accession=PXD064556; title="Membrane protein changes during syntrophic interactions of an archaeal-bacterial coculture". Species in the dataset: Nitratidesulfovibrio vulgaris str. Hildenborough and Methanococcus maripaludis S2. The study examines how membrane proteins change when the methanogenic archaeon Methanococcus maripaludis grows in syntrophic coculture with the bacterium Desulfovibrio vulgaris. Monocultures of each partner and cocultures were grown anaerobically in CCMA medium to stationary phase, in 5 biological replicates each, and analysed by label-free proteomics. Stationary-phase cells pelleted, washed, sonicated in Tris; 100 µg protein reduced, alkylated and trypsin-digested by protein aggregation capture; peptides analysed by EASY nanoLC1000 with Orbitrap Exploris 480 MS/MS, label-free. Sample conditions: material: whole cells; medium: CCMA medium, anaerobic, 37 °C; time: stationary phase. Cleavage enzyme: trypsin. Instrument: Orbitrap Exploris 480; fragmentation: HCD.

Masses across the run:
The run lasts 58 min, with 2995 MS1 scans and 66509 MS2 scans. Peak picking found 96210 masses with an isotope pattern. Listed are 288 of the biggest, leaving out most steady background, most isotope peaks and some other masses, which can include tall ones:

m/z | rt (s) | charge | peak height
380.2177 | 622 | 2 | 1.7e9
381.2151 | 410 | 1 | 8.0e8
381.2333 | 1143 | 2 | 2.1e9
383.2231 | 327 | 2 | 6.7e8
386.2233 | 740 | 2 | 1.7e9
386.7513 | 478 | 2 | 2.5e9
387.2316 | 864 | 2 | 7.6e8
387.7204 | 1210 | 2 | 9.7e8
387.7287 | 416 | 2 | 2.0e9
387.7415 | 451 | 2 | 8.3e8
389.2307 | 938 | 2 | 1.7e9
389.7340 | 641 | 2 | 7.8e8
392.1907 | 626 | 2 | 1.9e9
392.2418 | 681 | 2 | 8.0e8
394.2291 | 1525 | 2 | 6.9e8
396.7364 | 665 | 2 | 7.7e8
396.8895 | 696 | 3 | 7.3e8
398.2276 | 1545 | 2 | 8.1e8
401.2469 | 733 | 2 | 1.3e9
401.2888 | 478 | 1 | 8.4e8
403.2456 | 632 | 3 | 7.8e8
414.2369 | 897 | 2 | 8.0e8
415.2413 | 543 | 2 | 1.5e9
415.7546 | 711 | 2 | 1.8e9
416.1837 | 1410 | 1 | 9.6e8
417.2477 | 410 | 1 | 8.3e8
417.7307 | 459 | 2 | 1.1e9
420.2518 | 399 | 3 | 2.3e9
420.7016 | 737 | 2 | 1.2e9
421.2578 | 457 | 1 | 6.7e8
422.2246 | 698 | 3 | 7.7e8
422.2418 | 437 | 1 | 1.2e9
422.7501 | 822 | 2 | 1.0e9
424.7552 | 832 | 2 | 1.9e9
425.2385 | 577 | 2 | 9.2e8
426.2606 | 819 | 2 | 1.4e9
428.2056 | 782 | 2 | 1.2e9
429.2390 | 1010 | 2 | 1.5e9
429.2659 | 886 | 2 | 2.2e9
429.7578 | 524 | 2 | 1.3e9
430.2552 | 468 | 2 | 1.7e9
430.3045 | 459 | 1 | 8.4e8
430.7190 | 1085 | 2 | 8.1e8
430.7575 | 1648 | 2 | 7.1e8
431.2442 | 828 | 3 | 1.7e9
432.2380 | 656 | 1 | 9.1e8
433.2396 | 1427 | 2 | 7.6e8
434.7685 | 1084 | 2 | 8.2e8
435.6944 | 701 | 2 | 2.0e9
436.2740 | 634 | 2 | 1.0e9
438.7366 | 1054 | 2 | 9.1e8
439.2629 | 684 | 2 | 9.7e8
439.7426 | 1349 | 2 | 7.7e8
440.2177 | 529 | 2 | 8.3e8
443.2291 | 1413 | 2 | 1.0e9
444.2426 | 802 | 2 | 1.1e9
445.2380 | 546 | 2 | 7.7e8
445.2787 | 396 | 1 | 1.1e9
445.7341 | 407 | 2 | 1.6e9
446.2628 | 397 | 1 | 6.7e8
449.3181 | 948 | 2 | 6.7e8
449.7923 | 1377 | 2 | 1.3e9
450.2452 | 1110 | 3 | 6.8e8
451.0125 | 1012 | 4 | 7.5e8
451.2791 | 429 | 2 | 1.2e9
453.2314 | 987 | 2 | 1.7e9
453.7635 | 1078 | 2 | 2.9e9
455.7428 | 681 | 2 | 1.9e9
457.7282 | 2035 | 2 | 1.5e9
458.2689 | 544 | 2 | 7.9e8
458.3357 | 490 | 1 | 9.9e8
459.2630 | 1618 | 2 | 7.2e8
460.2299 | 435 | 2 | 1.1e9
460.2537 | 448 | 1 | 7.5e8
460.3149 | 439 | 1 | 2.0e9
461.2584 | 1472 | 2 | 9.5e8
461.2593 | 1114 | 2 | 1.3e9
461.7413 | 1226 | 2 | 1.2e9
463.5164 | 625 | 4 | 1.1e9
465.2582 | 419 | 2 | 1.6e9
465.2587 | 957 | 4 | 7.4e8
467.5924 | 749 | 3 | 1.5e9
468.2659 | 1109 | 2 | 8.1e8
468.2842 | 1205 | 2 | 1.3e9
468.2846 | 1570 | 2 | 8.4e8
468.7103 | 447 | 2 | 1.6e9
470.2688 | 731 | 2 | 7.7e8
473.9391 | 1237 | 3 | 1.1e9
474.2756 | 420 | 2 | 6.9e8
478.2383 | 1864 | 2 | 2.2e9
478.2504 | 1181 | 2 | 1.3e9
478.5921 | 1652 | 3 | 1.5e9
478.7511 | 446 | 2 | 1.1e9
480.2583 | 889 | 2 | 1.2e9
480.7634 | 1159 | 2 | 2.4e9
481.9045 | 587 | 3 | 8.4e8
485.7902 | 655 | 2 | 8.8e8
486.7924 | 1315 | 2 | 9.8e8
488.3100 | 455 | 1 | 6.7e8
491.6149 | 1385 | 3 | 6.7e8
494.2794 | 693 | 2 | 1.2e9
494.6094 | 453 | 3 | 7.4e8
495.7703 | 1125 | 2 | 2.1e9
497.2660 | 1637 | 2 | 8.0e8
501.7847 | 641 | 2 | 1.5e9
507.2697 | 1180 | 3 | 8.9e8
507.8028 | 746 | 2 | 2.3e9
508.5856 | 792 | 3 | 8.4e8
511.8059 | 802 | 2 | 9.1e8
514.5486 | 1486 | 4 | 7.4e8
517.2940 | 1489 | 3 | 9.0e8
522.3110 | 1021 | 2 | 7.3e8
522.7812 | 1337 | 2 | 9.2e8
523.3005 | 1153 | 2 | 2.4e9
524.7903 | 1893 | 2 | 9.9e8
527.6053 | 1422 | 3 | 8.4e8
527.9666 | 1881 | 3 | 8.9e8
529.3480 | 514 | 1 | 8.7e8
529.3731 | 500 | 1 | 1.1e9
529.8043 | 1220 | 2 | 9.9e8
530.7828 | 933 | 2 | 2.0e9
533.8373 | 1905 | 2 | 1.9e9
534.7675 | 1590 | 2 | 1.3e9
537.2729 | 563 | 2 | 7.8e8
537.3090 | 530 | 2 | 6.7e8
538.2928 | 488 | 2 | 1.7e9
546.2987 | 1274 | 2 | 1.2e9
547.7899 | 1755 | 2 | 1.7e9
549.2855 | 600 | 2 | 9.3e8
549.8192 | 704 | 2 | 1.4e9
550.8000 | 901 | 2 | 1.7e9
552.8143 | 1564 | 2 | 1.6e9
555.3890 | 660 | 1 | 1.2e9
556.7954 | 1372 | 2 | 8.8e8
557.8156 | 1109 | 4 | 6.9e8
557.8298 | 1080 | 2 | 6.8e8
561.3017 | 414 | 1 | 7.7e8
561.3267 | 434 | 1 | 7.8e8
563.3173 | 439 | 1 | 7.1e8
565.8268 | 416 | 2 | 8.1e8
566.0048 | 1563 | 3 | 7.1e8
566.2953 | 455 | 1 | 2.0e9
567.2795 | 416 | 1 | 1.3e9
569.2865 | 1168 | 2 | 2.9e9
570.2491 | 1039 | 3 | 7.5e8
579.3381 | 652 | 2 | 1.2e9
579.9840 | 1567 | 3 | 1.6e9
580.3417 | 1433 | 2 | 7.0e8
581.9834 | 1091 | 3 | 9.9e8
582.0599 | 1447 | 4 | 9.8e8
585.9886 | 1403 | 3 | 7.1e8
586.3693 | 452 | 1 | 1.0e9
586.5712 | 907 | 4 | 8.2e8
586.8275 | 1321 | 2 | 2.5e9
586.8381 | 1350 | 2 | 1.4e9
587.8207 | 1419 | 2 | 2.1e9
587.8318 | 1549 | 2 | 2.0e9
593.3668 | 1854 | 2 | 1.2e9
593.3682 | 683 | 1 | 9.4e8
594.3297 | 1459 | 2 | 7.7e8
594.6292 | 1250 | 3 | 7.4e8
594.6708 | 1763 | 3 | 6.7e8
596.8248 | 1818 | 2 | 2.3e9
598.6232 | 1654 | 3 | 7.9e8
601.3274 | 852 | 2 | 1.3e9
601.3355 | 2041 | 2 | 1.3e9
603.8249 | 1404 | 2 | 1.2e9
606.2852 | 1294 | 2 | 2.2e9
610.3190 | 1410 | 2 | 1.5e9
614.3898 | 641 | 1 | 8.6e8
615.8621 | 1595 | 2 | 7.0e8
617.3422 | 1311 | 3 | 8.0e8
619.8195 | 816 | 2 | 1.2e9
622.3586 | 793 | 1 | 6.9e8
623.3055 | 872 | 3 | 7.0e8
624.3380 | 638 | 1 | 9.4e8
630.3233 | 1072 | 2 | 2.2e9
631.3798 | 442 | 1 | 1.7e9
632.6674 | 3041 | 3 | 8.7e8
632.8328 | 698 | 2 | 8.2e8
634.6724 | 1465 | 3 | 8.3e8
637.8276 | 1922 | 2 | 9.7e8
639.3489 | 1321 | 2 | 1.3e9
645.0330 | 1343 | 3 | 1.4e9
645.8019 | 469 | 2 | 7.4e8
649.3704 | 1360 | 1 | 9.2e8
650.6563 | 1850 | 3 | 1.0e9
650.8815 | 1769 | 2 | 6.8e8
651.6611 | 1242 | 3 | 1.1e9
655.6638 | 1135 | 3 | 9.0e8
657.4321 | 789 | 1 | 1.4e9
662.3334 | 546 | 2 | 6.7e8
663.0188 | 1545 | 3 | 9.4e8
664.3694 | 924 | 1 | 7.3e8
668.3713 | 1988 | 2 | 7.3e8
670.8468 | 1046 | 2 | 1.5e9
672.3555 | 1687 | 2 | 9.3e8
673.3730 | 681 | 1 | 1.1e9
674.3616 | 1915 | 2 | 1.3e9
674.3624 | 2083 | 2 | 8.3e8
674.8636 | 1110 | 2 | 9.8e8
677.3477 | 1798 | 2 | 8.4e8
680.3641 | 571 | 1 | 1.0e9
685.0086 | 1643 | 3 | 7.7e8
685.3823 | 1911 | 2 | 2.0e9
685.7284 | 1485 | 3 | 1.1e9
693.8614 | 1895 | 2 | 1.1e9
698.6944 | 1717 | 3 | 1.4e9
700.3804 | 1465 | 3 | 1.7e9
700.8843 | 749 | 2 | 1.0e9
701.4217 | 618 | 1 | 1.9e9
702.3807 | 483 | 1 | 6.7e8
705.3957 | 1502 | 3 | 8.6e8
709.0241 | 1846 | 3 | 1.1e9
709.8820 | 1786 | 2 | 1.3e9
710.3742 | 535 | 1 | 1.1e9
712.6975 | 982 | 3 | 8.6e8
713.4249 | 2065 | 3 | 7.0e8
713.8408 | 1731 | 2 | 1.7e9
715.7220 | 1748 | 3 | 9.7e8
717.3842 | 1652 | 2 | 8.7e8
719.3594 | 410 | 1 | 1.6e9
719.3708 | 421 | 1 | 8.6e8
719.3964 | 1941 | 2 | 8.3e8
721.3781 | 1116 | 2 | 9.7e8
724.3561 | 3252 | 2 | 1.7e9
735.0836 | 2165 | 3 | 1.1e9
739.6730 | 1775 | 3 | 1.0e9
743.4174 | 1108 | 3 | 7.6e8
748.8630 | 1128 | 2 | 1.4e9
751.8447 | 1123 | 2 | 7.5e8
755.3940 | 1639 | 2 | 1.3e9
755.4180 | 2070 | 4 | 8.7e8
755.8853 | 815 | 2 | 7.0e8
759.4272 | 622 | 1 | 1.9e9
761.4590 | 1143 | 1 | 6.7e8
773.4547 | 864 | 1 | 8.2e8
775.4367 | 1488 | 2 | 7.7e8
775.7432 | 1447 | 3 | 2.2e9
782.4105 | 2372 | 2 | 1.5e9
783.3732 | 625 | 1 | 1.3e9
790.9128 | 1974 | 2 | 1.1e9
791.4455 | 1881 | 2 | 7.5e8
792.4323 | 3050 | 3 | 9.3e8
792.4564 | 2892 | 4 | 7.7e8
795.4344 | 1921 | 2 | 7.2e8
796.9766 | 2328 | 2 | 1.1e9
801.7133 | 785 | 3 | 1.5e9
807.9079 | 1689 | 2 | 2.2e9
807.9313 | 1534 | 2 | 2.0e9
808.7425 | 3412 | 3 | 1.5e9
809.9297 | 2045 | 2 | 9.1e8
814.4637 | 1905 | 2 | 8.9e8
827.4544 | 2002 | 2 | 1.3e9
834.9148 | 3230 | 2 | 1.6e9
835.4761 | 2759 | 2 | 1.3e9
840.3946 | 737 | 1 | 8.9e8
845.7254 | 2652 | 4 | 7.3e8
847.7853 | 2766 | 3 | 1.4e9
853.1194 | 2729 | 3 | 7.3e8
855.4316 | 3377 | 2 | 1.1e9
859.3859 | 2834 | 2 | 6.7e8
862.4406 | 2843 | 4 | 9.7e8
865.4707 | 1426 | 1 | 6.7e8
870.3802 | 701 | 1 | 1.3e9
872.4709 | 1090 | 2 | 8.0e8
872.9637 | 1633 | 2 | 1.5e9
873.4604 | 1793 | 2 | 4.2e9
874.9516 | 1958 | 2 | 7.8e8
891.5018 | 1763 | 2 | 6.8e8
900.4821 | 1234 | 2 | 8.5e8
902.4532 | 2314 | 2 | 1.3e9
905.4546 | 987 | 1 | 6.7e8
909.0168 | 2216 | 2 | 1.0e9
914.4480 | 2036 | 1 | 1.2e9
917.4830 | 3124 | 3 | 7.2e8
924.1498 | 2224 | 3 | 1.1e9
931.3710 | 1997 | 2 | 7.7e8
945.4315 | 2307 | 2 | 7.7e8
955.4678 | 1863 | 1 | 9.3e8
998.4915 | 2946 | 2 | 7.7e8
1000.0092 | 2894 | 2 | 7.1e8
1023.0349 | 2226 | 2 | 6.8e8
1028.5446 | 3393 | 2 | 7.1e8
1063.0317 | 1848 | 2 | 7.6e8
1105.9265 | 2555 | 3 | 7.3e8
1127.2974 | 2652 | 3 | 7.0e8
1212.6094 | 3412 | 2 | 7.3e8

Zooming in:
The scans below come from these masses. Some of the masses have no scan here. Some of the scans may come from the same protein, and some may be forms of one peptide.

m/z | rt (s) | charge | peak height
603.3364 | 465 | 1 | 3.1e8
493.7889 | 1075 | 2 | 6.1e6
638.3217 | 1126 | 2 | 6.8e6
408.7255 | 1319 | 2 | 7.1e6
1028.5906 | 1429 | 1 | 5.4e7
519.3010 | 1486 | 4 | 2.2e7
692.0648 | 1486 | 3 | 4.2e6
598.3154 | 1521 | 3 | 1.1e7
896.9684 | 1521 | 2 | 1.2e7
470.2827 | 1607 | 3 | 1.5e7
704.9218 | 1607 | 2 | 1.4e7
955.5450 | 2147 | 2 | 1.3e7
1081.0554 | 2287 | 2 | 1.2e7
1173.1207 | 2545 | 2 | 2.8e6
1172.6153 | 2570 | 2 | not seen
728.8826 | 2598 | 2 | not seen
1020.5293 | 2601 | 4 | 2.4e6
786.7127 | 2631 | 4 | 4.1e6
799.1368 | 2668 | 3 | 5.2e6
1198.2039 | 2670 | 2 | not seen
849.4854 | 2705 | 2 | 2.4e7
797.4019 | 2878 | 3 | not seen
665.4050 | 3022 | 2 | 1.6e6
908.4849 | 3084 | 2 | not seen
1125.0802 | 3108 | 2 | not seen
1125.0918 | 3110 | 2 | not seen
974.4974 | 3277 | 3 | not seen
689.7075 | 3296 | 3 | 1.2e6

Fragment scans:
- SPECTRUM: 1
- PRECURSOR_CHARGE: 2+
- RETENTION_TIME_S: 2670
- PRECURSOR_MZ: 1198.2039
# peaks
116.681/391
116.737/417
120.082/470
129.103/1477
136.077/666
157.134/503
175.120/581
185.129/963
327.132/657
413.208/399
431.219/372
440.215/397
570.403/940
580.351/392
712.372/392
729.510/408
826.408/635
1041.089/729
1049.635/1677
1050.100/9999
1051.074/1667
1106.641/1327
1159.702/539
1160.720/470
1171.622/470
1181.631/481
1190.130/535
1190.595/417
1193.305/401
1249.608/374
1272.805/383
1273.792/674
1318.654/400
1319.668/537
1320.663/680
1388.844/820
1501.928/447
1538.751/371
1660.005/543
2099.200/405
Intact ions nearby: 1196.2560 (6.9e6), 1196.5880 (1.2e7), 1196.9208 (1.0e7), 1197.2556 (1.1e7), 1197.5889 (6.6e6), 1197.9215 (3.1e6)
Matched peaks:
m/z 175.12: y_1 +R
m/z 729.51: y_6
m/z 1159.70: y_10
m/z 1272.81: y_11 +L
m/z 185.13: b_2 +AL
m/z 1041.09: y_20-NH3^2
m/z 157.13: a_2
Shortlist:
  ALIPGGDLSALDLTLTDKTLVLR (0.60)

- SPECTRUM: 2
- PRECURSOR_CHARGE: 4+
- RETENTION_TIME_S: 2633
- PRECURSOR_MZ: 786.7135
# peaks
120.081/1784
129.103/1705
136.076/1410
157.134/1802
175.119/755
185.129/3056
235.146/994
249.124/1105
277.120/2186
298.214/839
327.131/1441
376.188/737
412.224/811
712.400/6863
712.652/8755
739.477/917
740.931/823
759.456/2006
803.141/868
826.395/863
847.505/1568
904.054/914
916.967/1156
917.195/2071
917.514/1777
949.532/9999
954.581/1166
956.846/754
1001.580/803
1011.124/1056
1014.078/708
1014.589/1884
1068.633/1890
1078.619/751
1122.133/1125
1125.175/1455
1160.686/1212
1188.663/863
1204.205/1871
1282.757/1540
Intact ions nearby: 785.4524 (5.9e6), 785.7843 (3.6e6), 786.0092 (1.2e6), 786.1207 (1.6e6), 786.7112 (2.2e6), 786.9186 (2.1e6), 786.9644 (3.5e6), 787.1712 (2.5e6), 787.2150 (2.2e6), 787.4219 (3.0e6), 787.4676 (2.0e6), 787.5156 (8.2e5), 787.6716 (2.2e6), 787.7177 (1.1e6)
Matched peaks:
m/z 175.12: y_1 +R
m/z 739.48: y_13^2
m/z 847.51: y_15^2 +TD
m/z 904.05: y_16^2 +L
m/z 954.58: y_17^2 +T
m/z 1011.12: y_18^2 +L
m/z 1068.63: y_19^2 +D
m/z 1125.18: y_20^2 +L
m/z 1160.69: y_21^2 +A
m/z 1204.21: y_22^2 +S
m/z 803.14: y_22^3
m/z 917.20: y_26^3
m/z 949.53: y_27^3 +P
m/z 185.13: b_2 +AL
m/z 298.21: b_3 +I
m/z 157.13: a_2
m/z 327.13: internal PGGD
Shortlist:
  ALIPGGDLSALDLTLTDKTLVLRGELPPVR (0.90)

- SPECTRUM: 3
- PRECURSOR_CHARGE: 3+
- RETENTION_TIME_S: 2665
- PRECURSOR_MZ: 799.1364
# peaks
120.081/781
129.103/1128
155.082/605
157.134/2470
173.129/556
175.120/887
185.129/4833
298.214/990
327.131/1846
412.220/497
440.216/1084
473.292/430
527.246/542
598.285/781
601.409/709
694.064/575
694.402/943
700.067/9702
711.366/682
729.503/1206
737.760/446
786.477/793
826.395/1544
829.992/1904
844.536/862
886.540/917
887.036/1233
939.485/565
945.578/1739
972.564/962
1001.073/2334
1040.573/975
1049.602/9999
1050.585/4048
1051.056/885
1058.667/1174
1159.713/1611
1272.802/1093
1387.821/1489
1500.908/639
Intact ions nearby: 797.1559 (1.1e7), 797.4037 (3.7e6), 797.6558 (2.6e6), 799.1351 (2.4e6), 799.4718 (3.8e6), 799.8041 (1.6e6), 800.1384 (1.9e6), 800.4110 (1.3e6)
Against scan 2, the neutral mass is about 748.44 Da lighter. Recurring here: scan 2's b_2, b_3 and y_1. Shifted by that mass, divided by the ion's charge: scan 2's y_15^2 to 473.29 (y_8^2 here), y_21^2 to 786.48 (y_14^2 here), y_22^2 to 829.99 (y_15^2 here), y_27^3 to 700.07 (y_20^3 here).
Matched peaks:
m/z 175.12: y_1 +R
m/z 601.41: y_5
m/z 729.50: y_6 +K
m/z 844.54: y_7 +D
m/z 945.58: y_8 +T
m/z 473.29: y_8^2
m/z 1058.67: y_9 +L
m/z 1159.71: y_10 +T
m/z 1272.80: y_11 +L
m/z 1387.82: y_12 +D
m/z 1500.91: y_13 +L
m/z 786.48: y_14^2 +A
m/z 829.99: y_15^2 +S
m/z 886.54: y_16^2 +L
m/z 972.56: y_18^2 +GD
m/z 1001.07: y_19^2 +G
m/z 1049.60: y_20^2 +P
m/z 700.07: y_20^3
m/z 737.76: y_21^3 +I
m/z 185.13: b_2 +AL
m/z 298.21: b_3 +I
m/z 157.13: a_2
m/z 155.08: internal PG
m/z 327.13: internal PGGD
m/z 440.22: internal PGGDL
m/z 527.25: internal PGGDLS
m/z 887.04: y_16^2 isotope
Shortlist:
  ALIPGGDLSALDLTLTDKTLVLR (0.99)

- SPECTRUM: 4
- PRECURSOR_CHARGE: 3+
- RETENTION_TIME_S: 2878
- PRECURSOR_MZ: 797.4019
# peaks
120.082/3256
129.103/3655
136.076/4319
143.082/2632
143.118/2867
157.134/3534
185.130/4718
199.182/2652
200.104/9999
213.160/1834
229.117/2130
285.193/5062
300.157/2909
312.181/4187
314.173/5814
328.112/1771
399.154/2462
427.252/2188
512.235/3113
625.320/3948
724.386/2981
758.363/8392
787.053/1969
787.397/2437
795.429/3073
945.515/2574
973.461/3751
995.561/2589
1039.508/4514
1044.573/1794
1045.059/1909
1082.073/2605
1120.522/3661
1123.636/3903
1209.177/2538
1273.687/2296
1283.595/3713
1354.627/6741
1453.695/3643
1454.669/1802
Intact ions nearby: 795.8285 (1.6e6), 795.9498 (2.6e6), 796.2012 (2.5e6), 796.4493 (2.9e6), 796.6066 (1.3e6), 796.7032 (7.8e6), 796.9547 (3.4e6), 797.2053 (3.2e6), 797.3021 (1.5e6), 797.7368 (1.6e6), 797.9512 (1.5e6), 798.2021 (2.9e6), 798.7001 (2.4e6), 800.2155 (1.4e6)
Matched peaks:
m/z 312.18: y_2 +HR
m/z 758.36: y_6
m/z 973.46: y_8 +SQ
m/z 1120.52: y_9 +F
m/z 1283.60: y_10 +Y
m/z 1354.63: y_11 +A
m/z 1453.70: y_12 +V
m/z 1039.51: y_18^2
m/z 143.08: b_2 +AA
m/z 200.10: b_3 +G
m/z 157.13: internal AL-CO
m/z 185.13: internal AL
m/z 213.16: internal LV
m/z 300.16: internal DAL
m/z 399.15: internal PDDA
m/z 512.24: internal PDDAL
m/z 625.32: internal PDDALL
m/z 120.08: Imm-F
m/z 136.08: Imm-Y
Shortlist:
  AAGLPDDALLVAYFSQPFSDHR (0.90)

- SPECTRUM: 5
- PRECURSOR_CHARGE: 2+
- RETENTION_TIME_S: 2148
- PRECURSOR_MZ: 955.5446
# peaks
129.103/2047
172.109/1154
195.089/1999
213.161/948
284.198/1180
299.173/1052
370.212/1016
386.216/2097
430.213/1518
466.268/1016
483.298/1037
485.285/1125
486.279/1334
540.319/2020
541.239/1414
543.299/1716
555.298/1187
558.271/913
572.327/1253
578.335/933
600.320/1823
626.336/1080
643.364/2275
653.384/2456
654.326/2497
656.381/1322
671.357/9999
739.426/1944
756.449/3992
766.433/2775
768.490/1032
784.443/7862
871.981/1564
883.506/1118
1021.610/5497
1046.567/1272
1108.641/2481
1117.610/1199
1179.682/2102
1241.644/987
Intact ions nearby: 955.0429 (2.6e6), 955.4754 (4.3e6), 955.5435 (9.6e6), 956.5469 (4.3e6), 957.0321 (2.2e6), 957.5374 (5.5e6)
Matched peaks:
m/z 1021.61: y_9
m/z 1108.64: y_10 +S
m/z 1179.68: y_11 +A
Shortlist:
  LESISSLASPPPTLEVIR isolated at M+1 (0.60)

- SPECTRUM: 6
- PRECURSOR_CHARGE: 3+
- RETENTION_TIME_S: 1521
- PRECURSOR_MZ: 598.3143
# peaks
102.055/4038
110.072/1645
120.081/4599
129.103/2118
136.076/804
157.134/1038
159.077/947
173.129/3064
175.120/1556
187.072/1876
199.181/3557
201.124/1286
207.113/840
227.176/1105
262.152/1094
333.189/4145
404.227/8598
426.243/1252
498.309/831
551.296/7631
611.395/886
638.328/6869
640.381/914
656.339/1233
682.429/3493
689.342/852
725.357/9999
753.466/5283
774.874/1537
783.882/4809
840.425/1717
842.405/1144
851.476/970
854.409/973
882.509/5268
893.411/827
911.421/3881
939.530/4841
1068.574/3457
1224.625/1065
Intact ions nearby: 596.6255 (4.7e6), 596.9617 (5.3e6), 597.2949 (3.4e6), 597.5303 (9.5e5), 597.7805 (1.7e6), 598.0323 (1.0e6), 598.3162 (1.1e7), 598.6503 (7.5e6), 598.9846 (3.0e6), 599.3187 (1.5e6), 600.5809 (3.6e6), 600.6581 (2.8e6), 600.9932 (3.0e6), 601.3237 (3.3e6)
Matched peaks:
m/z 175.12: y_1 +R
m/z 262.15: y_2 +S
m/z 333.19: y_3 +A
m/z 404.23: y_4 +A
m/z 551.30: y_5 +F
m/z 638.33: y_6 +S
m/z 725.36: y_7 +S
m/z 854.41: y_8 +E
m/z 911.42: y_9 +G
m/z 783.88: y_15^2
m/z 840.43: y_16^2 +I
m/z 227.18: b_2 +LI
m/z 498.31: b_4 +DR
m/z 611.40: b_5 +L
m/z 682.43: b_6 +A
m/z 753.47: b_7 +A
m/z 882.51: b_8 +E
m/z 939.53: b_9 +G
m/z 1068.57: b_10 +E
m/z 893.41: y_9-H2O
m/z 774.87: y_15-H2O^2
m/z 1224.63: b_12-H2O
m/z 199.18: a_2
m/z 159.08: internal AS
m/z 187.07: internal EG
m/z 102.06: Imm-E
m/z 120.08: Imm-F
Shortlist:
  LIDRLAAEGESSFAASR (0.99)

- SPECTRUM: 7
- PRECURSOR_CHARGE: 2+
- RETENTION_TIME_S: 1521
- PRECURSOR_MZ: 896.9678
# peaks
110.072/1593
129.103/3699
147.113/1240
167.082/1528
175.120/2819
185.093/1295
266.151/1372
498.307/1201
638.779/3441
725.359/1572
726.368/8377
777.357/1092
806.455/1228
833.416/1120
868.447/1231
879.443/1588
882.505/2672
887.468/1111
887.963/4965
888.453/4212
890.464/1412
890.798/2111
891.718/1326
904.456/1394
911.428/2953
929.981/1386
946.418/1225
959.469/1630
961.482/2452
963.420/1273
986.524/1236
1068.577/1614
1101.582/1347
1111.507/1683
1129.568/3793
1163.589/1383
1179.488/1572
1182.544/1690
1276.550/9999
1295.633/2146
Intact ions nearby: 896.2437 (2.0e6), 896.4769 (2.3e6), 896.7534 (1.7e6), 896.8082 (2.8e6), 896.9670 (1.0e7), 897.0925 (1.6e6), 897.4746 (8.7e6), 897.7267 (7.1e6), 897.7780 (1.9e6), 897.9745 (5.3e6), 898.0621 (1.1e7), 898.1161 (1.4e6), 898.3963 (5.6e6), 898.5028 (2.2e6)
The same neutral mass as scan 6, in a different charge state and at about the same time. The peaks in common include that scan's b_4, b_8, b_10, y_1, y_7 and y_9.
Matched peaks:
m/z 175.12: y_1 +R
m/z 725.36: y_7
m/z 911.43: y_9 +GE
m/z 1111.51: y_11 +AE
m/z 1182.54: y_12 +A
m/z 1295.63: y_13 +L
m/z 726.37: y_14^2 +R
m/z 498.31: b_4
m/z 882.51: b_8
m/z 1068.58: b_10 +GE
m/z 887.96: parent-H2O^2
m/z 888.45: parent-NH3^2
Shortlist:
  LIDRLAAEGESSFAASR (0.90)
Further peaks fit a co-eluting peptide: AVPLHDAEAGPAPSVPSEADDATWER, charge 3, m/z 896.76; its peaks: y_6 777.36, b_8 833.42, b_9 904.46, b_10 961.48, y_8 963.42, b_12 1129.57, y_11 1276.55

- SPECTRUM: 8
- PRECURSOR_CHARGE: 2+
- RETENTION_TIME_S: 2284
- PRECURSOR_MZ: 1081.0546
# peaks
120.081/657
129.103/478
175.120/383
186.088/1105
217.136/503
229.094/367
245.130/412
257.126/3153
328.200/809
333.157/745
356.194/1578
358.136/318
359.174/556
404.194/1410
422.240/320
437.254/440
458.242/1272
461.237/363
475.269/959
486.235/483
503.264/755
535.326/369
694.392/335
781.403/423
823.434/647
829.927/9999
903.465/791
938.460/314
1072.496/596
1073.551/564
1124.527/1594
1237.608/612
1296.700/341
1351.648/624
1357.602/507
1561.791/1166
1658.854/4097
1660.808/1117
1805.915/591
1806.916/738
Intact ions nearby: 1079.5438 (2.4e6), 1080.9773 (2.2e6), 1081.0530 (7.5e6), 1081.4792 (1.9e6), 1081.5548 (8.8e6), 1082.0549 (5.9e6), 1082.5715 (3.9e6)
Matched peaks:
m/z 175.12: y_1 +R
m/z 437.25: y_3 +YV
m/z 694.39: y_6 +SAV
m/z 823.43: y_7 +E
m/z 938.46: y_8 +D
m/z 1124.53: y_10 +GE
m/z 1237.61: y_11 +I
m/z 1351.65: y_12 +N
m/z 1561.79: y_14 +PL
m/z 781.40: y_14^2
m/z 1658.85: y_15 +P
m/z 829.93: y_15^2
m/z 1805.92: y_16 +F
m/z 903.47: y_16^2
m/z 186.09: b_2 +GQ
m/z 257.13: b_3 +A
m/z 356.19: b_4 +V
m/z 503.26: b_5 +F
m/z 486.24: b_5-NH3
m/z 328.20: a_4
m/z 475.27: a_5
m/z 217.14: internal FP-CO
m/z 245.13: internal FP
m/z 422.24: internal PPLN
m/z 535.33: internal PPLNI
m/z 120.08: Imm-F
m/z 1806.92: y_16 isotope
Shortlist:
  GQAVFPPLNIGEDESAVYVR (0.99)

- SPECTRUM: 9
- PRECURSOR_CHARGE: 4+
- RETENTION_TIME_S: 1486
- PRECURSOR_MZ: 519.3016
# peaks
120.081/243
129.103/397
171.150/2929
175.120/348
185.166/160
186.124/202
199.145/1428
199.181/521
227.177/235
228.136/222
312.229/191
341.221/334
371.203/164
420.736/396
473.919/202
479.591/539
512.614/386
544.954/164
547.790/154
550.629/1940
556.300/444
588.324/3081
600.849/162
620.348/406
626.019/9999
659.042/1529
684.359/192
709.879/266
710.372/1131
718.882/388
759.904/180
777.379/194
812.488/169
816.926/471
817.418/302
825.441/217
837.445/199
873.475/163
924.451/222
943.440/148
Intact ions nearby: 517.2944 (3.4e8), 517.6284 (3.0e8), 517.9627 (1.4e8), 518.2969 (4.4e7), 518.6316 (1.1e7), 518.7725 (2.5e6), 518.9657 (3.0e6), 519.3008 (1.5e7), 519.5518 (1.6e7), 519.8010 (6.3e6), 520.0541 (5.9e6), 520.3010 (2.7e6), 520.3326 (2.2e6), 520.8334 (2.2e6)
Matched peaks:
m/z 175.12: y_1 +R
m/z 684.36: y_6
m/z 420.74: y_7^2 +R
m/z 556.30: y_9^2 +RD
m/z 371.20: y_9^3
m/z 718.88: y_12^2 +PID
m/z 479.59: y_12^3
m/z 512.61: y_13^3 +V
m/z 825.44: y_14^2 +N
m/z 550.63: y_14^3
m/z 588.32: y_15^3 +L
m/z 626.02: y_16^3 +L
m/z 659.04: y_17^3 +V
m/z 199.15: b_2 +VV
m/z 312.23: b_3 +L
m/z 547.79: y_9-NH3^2
m/z 709.88: y_12-H2O^2
m/z 710.37: y_12-NH3^2
m/z 759.90: y_13-NH3^2
m/z 816.93: y_14-NH3^2
m/z 873.48: y_15-NH3^2
m/z 171.15: a_2
m/z 199.18: internal LL-CO
m/z 227.18: internal LL
m/z 228.14: internal LN
m/z 341.22: internal LLN
Shortlist:
  VVLLNVPIDRDRVHAAMR (0.99)

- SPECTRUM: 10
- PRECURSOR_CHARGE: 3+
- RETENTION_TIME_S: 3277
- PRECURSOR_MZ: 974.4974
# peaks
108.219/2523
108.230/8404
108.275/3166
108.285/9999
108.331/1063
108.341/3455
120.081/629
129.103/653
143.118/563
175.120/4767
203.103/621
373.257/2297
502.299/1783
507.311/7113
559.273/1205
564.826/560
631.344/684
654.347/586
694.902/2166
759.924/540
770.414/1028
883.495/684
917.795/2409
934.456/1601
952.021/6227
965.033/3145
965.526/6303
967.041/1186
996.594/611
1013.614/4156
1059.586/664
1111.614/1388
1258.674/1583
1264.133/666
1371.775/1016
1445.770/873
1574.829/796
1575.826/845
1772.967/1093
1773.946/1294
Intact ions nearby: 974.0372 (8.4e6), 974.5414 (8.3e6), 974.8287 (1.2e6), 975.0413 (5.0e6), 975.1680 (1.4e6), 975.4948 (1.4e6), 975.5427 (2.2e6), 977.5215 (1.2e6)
Matched peaks:
m/z 175.12: y_1 +R
m/z 1059.59: y_9
m/z 143.12: a_2
m/z 120.08: Imm-F
Shortlist:
  AVPQDDDVQSYVDGFLLDISQLKEAR (0.60)
Further peaks fit a co-eluting peptide: TTLNELFDLIREEVVR, charge 2, m/z 974.04; its peaks: b_2 203.10, y_3 373.26, y_4 502.30, b_5 559.27, y_5 631.34, b_8 934.46, y_8 1013.61, b_12 1445.77

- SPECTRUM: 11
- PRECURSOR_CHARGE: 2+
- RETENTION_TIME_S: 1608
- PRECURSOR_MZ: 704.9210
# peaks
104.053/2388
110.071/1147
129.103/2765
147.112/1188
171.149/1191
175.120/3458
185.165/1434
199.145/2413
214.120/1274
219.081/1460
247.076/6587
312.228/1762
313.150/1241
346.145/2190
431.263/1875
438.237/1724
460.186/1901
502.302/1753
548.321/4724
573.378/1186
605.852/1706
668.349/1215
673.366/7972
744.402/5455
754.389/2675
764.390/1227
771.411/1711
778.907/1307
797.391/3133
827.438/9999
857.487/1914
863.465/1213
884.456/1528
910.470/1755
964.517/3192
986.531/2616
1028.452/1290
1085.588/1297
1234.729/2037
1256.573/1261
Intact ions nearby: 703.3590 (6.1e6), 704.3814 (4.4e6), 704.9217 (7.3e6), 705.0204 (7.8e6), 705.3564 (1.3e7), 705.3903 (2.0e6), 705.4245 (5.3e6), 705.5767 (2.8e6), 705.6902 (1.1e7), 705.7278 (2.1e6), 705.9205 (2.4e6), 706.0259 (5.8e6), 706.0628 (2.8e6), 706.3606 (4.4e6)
Against scan 9, this peptide measures about 665.35 Da lighter. Shared peaks include scan 9's b_2, b_3 and y_1.
Matched peaks:
m/z 175.12: y_1 +R
m/z 771.41: y_6
m/z 605.85: y_10^2
m/z 199.15: b_2 +VV
m/z 312.23: b_3 +L
m/z 1234.73: b_11
m/z 754.39: y_6-NH3
m/z 171.15: a_2
Shortlist:
  VVLLNVPIDRDR (0.90)
Further peaks fit a co-eluting peptide: MDVNPPDKMVELAGNAGQVK, charge 3, m/z 705.02; its peaks: y_1 147.11, b_2 247.08, b_3 346.15, y_4 431.26, b_4 460.19, y_5 502.30, y_7 673.37, y_8 744.40, y_9 857.49, y_10 986.53, b_9 1028.45, b_11 1256.57

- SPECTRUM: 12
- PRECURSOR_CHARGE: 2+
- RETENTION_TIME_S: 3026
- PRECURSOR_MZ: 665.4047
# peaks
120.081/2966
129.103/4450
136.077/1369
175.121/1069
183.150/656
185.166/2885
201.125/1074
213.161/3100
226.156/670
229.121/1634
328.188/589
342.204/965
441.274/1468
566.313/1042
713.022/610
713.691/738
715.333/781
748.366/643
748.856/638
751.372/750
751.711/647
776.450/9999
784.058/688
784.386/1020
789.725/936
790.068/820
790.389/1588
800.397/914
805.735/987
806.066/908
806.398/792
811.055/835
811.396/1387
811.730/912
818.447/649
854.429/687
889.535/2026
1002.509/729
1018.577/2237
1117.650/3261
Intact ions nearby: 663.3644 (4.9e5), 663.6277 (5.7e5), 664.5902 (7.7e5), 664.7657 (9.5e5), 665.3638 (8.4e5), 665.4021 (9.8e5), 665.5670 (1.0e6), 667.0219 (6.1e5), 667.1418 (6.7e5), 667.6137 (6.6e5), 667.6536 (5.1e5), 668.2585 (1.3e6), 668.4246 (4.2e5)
Matched peaks:
m/z 175.12: y_1 +R
m/z 566.31: y_4 +PFF
m/z 776.45: y_6 +PL
m/z 889.54: y_7 +L
m/z 1018.58: y_8 +E
m/z 1117.65: y_9 +V
m/z 213.16: b_2 +IV
m/z 441.27: b_4 +VE
m/z 185.17: a_2
m/z 201.13: internal VE-CO
m/z 229.12: internal VE
m/z 328.19: internal VVE
m/z 342.20: internal VEL
m/z 120.08: Imm-F
Shortlist:
  IVVELPLPFFR (0.99)

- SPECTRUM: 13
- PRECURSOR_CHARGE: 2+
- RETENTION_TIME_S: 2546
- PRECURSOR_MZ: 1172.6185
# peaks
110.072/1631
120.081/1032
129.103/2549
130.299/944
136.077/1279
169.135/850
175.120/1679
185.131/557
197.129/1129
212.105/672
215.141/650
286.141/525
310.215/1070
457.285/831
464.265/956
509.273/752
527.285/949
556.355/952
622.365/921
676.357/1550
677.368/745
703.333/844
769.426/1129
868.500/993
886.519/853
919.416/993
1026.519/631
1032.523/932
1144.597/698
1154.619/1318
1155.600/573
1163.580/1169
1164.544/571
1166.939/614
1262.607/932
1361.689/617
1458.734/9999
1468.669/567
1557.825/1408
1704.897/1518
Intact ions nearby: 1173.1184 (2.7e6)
Matched peaks:
m/z 175.12: y_1 +R
m/z 464.27: y_4 +AFA
m/z 676.36: y_6 +PD
m/z 1032.52: y_9 +NEI
m/z 1262.61: y_11 +TE
m/z 1361.69: y_12 +V
m/z 1458.73: y_13 +P
m/z 1557.83: y_14 +V
m/z 1704.90: y_15 +F
m/z 527.29: b_6
m/z 886.52: b_9 +IFV
m/z 212.11: b_3-H2O
m/z 509.27: b_6-H2O
m/z 622.37: b_7-H2O
m/z 769.43: b_8-H2O
m/z 868.50: b_9-H2O
m/z 169.14: internal PV-CO
m/z 197.13: internal PV
m/z 310.22: internal PVI
m/z 457.29: internal PVIF
m/z 556.36: internal PVIFV
m/z 120.08: Imm-F
Shortlist:
  ATGTPVIFVPVTENEIPDAFAR (0.90)

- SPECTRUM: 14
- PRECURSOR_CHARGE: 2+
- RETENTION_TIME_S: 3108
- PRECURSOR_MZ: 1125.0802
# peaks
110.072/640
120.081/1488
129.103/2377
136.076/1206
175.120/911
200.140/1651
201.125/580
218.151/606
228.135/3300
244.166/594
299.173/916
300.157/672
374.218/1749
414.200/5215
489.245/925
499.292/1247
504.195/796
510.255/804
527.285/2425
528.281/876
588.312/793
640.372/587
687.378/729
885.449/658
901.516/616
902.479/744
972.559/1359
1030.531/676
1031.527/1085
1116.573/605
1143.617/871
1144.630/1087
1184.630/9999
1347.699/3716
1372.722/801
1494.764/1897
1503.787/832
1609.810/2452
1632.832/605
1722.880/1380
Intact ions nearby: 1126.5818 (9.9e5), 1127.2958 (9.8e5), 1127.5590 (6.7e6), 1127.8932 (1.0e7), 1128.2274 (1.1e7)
Matched peaks:
m/z 175.12: y_1 +R
m/z 374.22: y_4 +AAG
m/z 489.25: y_5 +D
m/z 588.31: y_6 +V
m/z 687.38: y_7 +V
m/z 901.52: y_9 +TL
m/z 972.56: y_10 +A
m/z 1184.63: y_12 +PD
m/z 1347.70: y_13 +Y
m/z 1494.76: y_14 +F
m/z 1609.81: y_15 +D
m/z 1722.88: y_16 +I
m/z 228.14: b_2 +NL
m/z 299.17: b_3 +A
m/z 414.20: b_4 +D
m/z 527.29: b_5 +I
m/z 640.37: b_6 +I
m/z 902.48: b_8 +DF
m/z 510.26: b_5-NH3
m/z 885.45: b_8-NH3
m/z 200.14: a_2
m/z 499.29: a_5
m/z 1116.57: parent-NH3^2
m/z 300.16: internal LAD
m/z 120.08: Imm-F
m/z 136.08: Imm-Y
Shortlist:
  NLADIIDFYPDATLVVDAAGR (0.99)

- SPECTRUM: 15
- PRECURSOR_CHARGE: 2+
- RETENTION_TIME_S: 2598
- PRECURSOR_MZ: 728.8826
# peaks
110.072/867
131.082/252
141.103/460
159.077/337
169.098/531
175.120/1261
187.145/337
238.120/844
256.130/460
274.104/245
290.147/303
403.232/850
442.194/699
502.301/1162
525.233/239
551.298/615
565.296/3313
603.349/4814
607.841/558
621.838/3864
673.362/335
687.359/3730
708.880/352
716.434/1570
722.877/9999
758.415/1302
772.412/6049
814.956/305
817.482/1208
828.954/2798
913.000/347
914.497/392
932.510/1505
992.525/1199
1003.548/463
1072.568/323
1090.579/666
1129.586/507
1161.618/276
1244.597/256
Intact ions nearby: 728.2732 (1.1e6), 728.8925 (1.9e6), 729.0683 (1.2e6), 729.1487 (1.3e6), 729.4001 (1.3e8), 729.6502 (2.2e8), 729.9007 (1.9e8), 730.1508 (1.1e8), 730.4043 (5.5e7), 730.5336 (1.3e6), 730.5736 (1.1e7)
Matched peaks:
m/z 175.12: y_1 +R
m/z 1129.59: y_9
m/z 565.30: y_9^2
m/z 1244.60: y_10 +D
Shortlist:
  VIDFSAFYELPR (0.55)
  RSETRHSTVDLR (0.10)
Further peaks fit a co-eluting peptide: LYRPFSVEHLMAVLPASADTITVLDR, charge 4, m/z 729.40; its peaks: y_2 290.15, y_3 403.23, y_4 502.30, y_5 603.35, y_6 716.43, y_7 817.48, y_8 932.51, b_8 992.53, y_9 1003.55, y_10 1090.58, y_11 1161.62

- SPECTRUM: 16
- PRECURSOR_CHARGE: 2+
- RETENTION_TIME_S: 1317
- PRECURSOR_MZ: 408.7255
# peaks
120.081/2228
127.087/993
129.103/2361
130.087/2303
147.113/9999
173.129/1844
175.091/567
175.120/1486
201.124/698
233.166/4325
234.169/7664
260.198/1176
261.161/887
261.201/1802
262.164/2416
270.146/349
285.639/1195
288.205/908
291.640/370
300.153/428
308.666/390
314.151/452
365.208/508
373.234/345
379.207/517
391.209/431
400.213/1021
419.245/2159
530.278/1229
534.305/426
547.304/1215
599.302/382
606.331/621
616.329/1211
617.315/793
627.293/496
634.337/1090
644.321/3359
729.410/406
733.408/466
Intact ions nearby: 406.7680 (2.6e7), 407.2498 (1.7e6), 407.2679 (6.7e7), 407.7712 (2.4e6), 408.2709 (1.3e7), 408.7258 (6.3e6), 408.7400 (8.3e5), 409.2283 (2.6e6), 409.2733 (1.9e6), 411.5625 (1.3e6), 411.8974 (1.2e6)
Matched peaks: no ion series assigned
Shortlist: unknown

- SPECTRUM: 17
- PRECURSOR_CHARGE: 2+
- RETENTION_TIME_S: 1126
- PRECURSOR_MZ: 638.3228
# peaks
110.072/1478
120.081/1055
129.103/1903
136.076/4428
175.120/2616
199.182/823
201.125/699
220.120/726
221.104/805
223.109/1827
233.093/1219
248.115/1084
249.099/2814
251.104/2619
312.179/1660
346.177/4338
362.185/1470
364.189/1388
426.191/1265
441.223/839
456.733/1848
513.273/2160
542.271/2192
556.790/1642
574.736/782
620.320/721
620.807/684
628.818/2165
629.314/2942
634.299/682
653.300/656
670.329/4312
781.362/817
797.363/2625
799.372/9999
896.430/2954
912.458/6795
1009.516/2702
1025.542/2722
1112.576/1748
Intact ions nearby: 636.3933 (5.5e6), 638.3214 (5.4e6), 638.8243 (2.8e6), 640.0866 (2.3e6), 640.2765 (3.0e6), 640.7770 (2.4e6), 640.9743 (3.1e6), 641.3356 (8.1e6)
Matched peaks:
m/z 175.12: y_1 +R
m/z 312.18: y_2 +H
m/z 441.22: y_3 +E
m/z 542.27: y_4 +T
m/z 670.33: y_5 +Q
m/z 799.37: y_6 +E
m/z 912.46: y_7 +L
m/z 456.73: y_7^2
m/z 1025.54: y_8 +L
m/z 513.27: y_8^2
m/z 1112.58: y_9 +S
m/z 556.79: y_9^2
m/z 251.10: b_2 +YS
m/z 364.19: b_3 +L
m/z 653.30: y_5-NH3
m/z 781.36: y_6-H2O
m/z 233.09: b_2-H2O
m/z 346.18: b_3-H2O
m/z 223.11: a_2
m/z 629.31: parent-H2O^2
m/z 201.13: internal SL
m/z 110.07: Imm-H
m/z 136.08: Imm-Y
Shortlist:
  YSLLEQTEHR (0.99)

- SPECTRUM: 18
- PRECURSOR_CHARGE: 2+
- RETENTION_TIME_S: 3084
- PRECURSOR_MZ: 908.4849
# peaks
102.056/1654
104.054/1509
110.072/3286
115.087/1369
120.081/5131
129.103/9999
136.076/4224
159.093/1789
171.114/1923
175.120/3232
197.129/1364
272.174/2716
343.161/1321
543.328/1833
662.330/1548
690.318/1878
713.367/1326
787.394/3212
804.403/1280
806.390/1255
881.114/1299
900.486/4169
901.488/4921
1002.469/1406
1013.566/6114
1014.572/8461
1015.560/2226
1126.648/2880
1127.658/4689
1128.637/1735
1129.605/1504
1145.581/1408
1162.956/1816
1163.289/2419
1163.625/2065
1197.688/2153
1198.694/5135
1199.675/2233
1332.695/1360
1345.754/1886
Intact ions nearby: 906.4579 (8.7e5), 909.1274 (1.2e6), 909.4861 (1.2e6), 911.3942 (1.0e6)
Matched peaks:
m/z 175.12: y_1 +R
m/z 272.17: y_2 +P
m/z 543.33: y_5 +VAT
m/z 787.39: y_7 +ED
m/z 900.49: y_8 +L
m/z 1013.57: y_9 +L
m/z 1126.65: y_10 +I
m/z 1197.69: y_11 +A
m/z 171.11: b_2 +LG
m/z 343.16: b_4 +GD
m/z 690.32: b_7 +EFA
m/z 102.06: Imm-E
m/z 120.08: Imm-F
Shortlist:
  LGGDEFAILLEDVATPR (0.99)

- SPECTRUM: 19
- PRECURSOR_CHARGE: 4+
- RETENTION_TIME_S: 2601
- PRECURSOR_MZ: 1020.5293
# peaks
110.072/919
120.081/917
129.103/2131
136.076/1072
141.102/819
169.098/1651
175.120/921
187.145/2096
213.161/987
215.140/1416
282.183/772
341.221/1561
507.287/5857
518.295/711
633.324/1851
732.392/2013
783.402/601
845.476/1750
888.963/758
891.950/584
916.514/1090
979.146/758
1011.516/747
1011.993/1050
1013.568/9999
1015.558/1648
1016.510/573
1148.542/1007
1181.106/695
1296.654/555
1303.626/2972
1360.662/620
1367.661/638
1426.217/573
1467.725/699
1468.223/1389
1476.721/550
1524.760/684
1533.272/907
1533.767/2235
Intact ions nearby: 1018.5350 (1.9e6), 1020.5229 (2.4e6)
Matched peaks: no ion series assigned
Shortlist: unknown

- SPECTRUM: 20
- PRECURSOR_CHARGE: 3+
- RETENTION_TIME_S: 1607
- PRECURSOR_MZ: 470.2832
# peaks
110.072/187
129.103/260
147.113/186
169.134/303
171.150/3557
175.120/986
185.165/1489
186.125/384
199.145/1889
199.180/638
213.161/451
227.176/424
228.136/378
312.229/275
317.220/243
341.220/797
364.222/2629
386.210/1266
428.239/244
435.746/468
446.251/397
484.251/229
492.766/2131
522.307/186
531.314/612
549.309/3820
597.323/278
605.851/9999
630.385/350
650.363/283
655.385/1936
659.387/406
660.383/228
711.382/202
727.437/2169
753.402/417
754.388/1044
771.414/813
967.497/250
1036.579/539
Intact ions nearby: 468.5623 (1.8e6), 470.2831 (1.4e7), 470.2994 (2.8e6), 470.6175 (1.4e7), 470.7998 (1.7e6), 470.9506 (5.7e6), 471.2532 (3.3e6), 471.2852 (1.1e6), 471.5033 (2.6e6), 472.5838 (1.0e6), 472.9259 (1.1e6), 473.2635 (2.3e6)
The same neutral mass as scan 11, at another charge and at about the same time. Recurring here: scan 11's b_2, b_3, y_1, y_6 and y_10^2.
Matched peaks:
m/z 175.12: y_1 +R
m/z 446.25: y_3 +RD
m/z 771.41: y_6 +PID
m/z 386.21: y_6^2
m/z 435.75: y_7^2 +V
m/z 492.77: y_8^2 +N
m/z 549.31: y_9^2 +L
m/z 605.85: y_10^2 +L
m/z 655.39: y_11^2 +V
m/z 199.15: b_2 +VV
m/z 312.23: b_3 +L
m/z 428.24: y_3-H2O
m/z 753.40: y_6-H2O
m/z 754.39: y_6-NH3
m/z 967.50: y_8-NH3
m/z 484.25: y_8-NH3^2
m/z 171.15: a_2
m/z 199.18: internal LL-CO
m/z 227.18: internal LL
m/z 228.14: internal LN
m/z 341.22: internal LLN
Shortlist:
  VVLLNVPIDRDR (0.99)
Further peaks fit a co-eluting peptide: VLPVVDGLK, charge 2, m/z 470.30; its peaks: y_1 147.11, b_2 213.16, y_3 317.22, y_5 531.31, y_6 630.39, y_7 727.44

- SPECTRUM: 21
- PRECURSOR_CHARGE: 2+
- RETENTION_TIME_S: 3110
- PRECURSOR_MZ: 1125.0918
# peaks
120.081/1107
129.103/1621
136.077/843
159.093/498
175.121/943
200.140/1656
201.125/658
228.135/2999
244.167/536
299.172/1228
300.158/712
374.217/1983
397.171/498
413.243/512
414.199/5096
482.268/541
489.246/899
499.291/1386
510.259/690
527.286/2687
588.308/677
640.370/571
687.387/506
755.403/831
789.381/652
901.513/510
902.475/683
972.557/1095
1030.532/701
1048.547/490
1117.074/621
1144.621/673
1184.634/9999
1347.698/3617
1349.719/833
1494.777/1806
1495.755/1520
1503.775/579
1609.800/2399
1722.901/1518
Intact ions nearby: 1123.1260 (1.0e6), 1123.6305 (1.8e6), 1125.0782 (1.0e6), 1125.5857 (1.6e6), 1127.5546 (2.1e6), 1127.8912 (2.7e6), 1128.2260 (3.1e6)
Same precursor as scan 14 and at about the same time. Recurring here: that scan's y_7, y_9, y_10, y_12, y_13, y_14, y_15 and y_16.
Matched peaks:
m/z 175.12: y_1 +R
m/z 374.22: y_4 +AAG
m/z 489.25: y_5 +D
m/z 588.31: y_6 +V
m/z 687.39: y_7 +V
m/z 901.51: y_9 +TL
m/z 972.56: y_10 +A
m/z 1184.63: y_12 +PD
m/z 1347.70: y_13 +Y
m/z 1494.78: y_14 +F
m/z 1609.80: y_15 +D
m/z 1722.90: y_16 +I
m/z 228.14: b_2 +NL
m/z 299.17: b_3 +A
m/z 414.20: b_4 +D
m/z 527.29: b_5 +I
m/z 640.37: b_6 +I
m/z 755.40: b_7 +D
m/z 902.48: b_8 +F
m/z 397.17: b_4-NH3
m/z 510.26: b_5-NH3
m/z 200.14: a_2
m/z 499.29: a_5
m/z 300.16: internal LAD
m/z 413.24: internal LADI
m/z 120.08: Imm-F
m/z 136.08: Imm-Y
Shortlist:
  NLADIIDFYPDATLVVDAAGR (0.90)

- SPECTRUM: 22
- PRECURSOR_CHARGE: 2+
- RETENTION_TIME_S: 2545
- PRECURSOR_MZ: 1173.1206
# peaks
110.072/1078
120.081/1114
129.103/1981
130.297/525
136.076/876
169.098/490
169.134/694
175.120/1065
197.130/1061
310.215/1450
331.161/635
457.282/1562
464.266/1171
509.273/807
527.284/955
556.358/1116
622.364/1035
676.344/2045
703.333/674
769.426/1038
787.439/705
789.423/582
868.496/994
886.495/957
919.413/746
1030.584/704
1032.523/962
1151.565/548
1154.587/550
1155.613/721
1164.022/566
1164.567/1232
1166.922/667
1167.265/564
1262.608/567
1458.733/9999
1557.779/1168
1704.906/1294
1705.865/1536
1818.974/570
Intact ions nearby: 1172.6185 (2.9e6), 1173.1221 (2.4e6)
Matched peaks:
m/z 175.12: y_1 +R
m/z 464.27: y_4 +AFA
m/z 676.34: y_6 +PD
m/z 789.42: y_7 +I
m/z 1032.52: y_9 +NE
m/z 1262.61: y_11 +TE
m/z 1458.73: y_13 +PV
m/z 1557.78: y_14 +V
m/z 331.16: b_4
m/z 527.28: b_6 +PV
m/z 787.44: b_8 +IF
m/z 886.50: b_9 +V
m/z 509.27: b_6-H2O
m/z 622.36: b_7-H2O
m/z 769.43: b_8-H2O
m/z 868.50: b_9-H2O
m/z 169.13: internal PV-CO
m/z 197.13: internal PV
m/z 310.22: internal PVI
m/z 457.28: internal PVIF
m/z 120.08: Imm-F
Shortlist:
  ATGTPVIFVPVTENEIPDAFAR isolated at M+1 (0.90)

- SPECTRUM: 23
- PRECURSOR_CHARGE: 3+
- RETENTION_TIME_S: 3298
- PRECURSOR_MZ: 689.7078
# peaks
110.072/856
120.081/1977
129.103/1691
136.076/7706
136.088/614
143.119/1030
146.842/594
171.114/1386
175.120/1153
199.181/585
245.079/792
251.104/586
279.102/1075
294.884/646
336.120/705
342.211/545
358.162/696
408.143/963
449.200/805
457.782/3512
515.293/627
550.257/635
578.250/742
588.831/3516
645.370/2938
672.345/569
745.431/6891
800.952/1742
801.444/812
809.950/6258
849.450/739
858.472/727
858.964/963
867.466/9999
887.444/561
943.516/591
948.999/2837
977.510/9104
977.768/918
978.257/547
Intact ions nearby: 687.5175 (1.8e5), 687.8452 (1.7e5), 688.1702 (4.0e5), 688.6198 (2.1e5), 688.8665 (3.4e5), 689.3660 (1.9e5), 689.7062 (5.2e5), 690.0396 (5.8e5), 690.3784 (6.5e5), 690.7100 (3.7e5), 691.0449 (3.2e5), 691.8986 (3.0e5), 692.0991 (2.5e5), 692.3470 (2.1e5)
Matched peaks:
m/z 175.12: y_1 +R
m/z 457.78: y_9^2
m/z 515.29: y_10^2 +D
m/z 588.83: y_11^2 +F
m/z 645.37: y_12^2 +I
m/z 745.43: y_14^2 +LS
m/z 809.95: y_15^2 +E
m/z 867.47: y_16^2 +D
m/z 949.00: y_17^2 +Y
m/z 977.51: y_18^2 +G
m/z 171.11: b_2 +LG
m/z 449.20: b_4 +YD
m/z 578.25: b_5 +E
m/z 800.95: y_15-H2O^2
m/z 801.44: y_15-NH3^2
m/z 143.12: a_2
m/z 550.26: a_5
m/z 245.08: internal DE
m/z 336.12: internal GYD
m/z 358.16: internal DEL
m/z 408.14: internal YDE
m/z 120.08: Imm-F
m/z 136.08: Imm-Y
Shortlist:
  LGYDELSIFDAVAAALSRR (0.99)

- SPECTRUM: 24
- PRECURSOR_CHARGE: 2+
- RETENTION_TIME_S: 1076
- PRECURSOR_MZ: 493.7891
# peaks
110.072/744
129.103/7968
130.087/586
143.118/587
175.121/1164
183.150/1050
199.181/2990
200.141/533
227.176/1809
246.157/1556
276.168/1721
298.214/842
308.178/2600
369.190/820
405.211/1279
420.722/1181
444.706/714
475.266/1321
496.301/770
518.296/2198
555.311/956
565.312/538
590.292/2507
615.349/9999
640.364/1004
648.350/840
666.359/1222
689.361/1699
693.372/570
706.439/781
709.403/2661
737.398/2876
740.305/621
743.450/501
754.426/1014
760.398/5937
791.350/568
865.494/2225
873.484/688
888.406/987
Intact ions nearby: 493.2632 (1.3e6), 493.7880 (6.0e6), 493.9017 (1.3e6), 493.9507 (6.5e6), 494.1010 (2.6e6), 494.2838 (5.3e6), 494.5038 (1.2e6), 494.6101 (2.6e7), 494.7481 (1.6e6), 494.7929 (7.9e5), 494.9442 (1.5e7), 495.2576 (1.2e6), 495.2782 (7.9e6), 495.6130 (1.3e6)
Matched peaks:
m/z 175.12: y_1 +R
m/z 475.27: y_5
m/z 590.29: y_6 +D
m/z 689.36: y_7 +V
m/z 760.40: y_8 +A
m/z 873.48: y_9 +L
m/z 227.18: b_2 +LL
m/z 298.21: b_3 +A
m/z 199.18: a_2
Shortlist:
  LLAVDAAASR (0.99)

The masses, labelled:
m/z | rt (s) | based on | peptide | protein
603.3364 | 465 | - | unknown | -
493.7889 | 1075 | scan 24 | LLAVDAAASR | Capsule polysaccharide biosynthesis protein (Q726V6)
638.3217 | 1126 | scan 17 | YSLLEQTEHR | Sensory box/GGDEF domain/EAL domain protein (Q729B9)
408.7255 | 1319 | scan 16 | unknown | -
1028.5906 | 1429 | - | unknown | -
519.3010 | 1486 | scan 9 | VVLLNVPIDRDRVHAAMR | Heat shock protein, Hsp20 family (Q72EC1)
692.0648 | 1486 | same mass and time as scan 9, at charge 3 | VVLLNVPIDRDRVHAAMR | Heat shock protein, Hsp20 family (Q72EC1)
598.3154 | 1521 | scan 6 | LIDRLAAEGESSFAASR | Heat shock protein, Hsp20 family (Q72EC1)
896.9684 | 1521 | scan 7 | LIDRLAAEGESSFAASR | Heat shock protein, Hsp20 family (Q72EC1)
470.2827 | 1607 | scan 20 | VVLLNVPIDRDR | Heat shock protein, Hsp20 family (Q72EC1)
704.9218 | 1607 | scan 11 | VVLLNVPIDRDR | Heat shock protein, Hsp20 family (Q72EC1)
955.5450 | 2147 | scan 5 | LESISSLASPPPTLEVIR isolated at M+1 (uncertain) | Sensory box/GGDEF domain/EAL domain protein (Q729B9), if the peptide is right
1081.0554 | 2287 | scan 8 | GQAVFPPLNIGEDESAVYVR | Heat shock protein, Hsp20 family (Q72EC1)
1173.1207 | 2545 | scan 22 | ATGTPVIFVPVTENEIPDAFAR isolated at M+1 | Sensory box/GGDEF domain/EAL domain protein (Q729B9)
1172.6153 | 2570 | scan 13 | ATGTPVIFVPVTENEIPDAFAR | Sensory box/GGDEF domain/EAL domain protein (Q729B9)
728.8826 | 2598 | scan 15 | VIDFSAFYELPR (uncertain) | Heat shock protein, Hsp20 family (Q72EC1), if the peptide is right
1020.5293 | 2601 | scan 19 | unknown | -
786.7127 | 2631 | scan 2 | ALIPGGDLSALDLTLTDKTLVLRGELPPVR | Heat shock protein, Hsp20 family (Q72EC1)
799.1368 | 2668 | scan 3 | ALIPGGDLSALDLTLTDKTLVLR | Heat shock protein, Hsp20 family (Q72EC1)
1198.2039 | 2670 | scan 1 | ALIPGGDLSALDLTLTDKTLVLR (uncertain) | Heat shock protein, Hsp20 family (Q72EC1), if the peptide is right
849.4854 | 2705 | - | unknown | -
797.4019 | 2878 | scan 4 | AAGLPDDALLVAYFSQPFSDHR | Capsule polysaccharide biosynthesis protein (Q726V6)
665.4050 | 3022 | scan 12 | IVVELPLPFFR | Sensory box/GGDEF domain/EAL domain protein (Q729B9)
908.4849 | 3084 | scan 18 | LGGDEFAILLEDVATPR | Sensory box/GGDEF domain/EAL domain protein (Q729B9)
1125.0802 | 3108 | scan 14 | NLADIIDFYPDATLVVDAAGR | Sensory box/GGDEF domain/EAL domain protein (Q729B9)
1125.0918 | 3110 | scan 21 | NLADIIDFYPDATLVVDAAGR | Sensory box/GGDEF domain/EAL domain protein (Q729B9)
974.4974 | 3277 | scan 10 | AVPQDDDVQSYVDGFLLDISQLKEAR (uncertain) | Sensory box/GGDEF domain/EAL domain protein (Q729B9), if the peptide is right
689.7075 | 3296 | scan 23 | LGYDELSIFDAVAAALSRR | Capsule polysaccharide biosynthesis protein (Q726V6)

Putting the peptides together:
- Scans 2, 3, 6, 7, 8, 9, 11 and 20: 6 peptides of Heat shock protein, Hsp20 family (DVU_0657, Q72EC1, Nitratidesulfovibrio vulgaris). These scans cover residues 14-80 and 96-113 of its 137 residues. Scans 1 and 15 may belong here too.
- Scans 4, 23 and 24: 3 peptides of Capsule polysaccharide biosynthesis protein (DVU_3000, Q726V6, Nitratidesulfovibrio vulgaris). These scans cover residues 171-180, 189-210 and 226-244 of its 396 residues.
- Scans 12, 13, 14, 17, 18, 21 and 22: 5 peptides of Sensory box/GGDEF domain/EAL domain protein (DVU_2432, Q729B9, Nitratidesulfovibrio vulgaris). These scans cover residues 68-89, 540-560, 614-634 and 1048-1064 of its 1413 residues. Scans 5 and 10 may belong here too.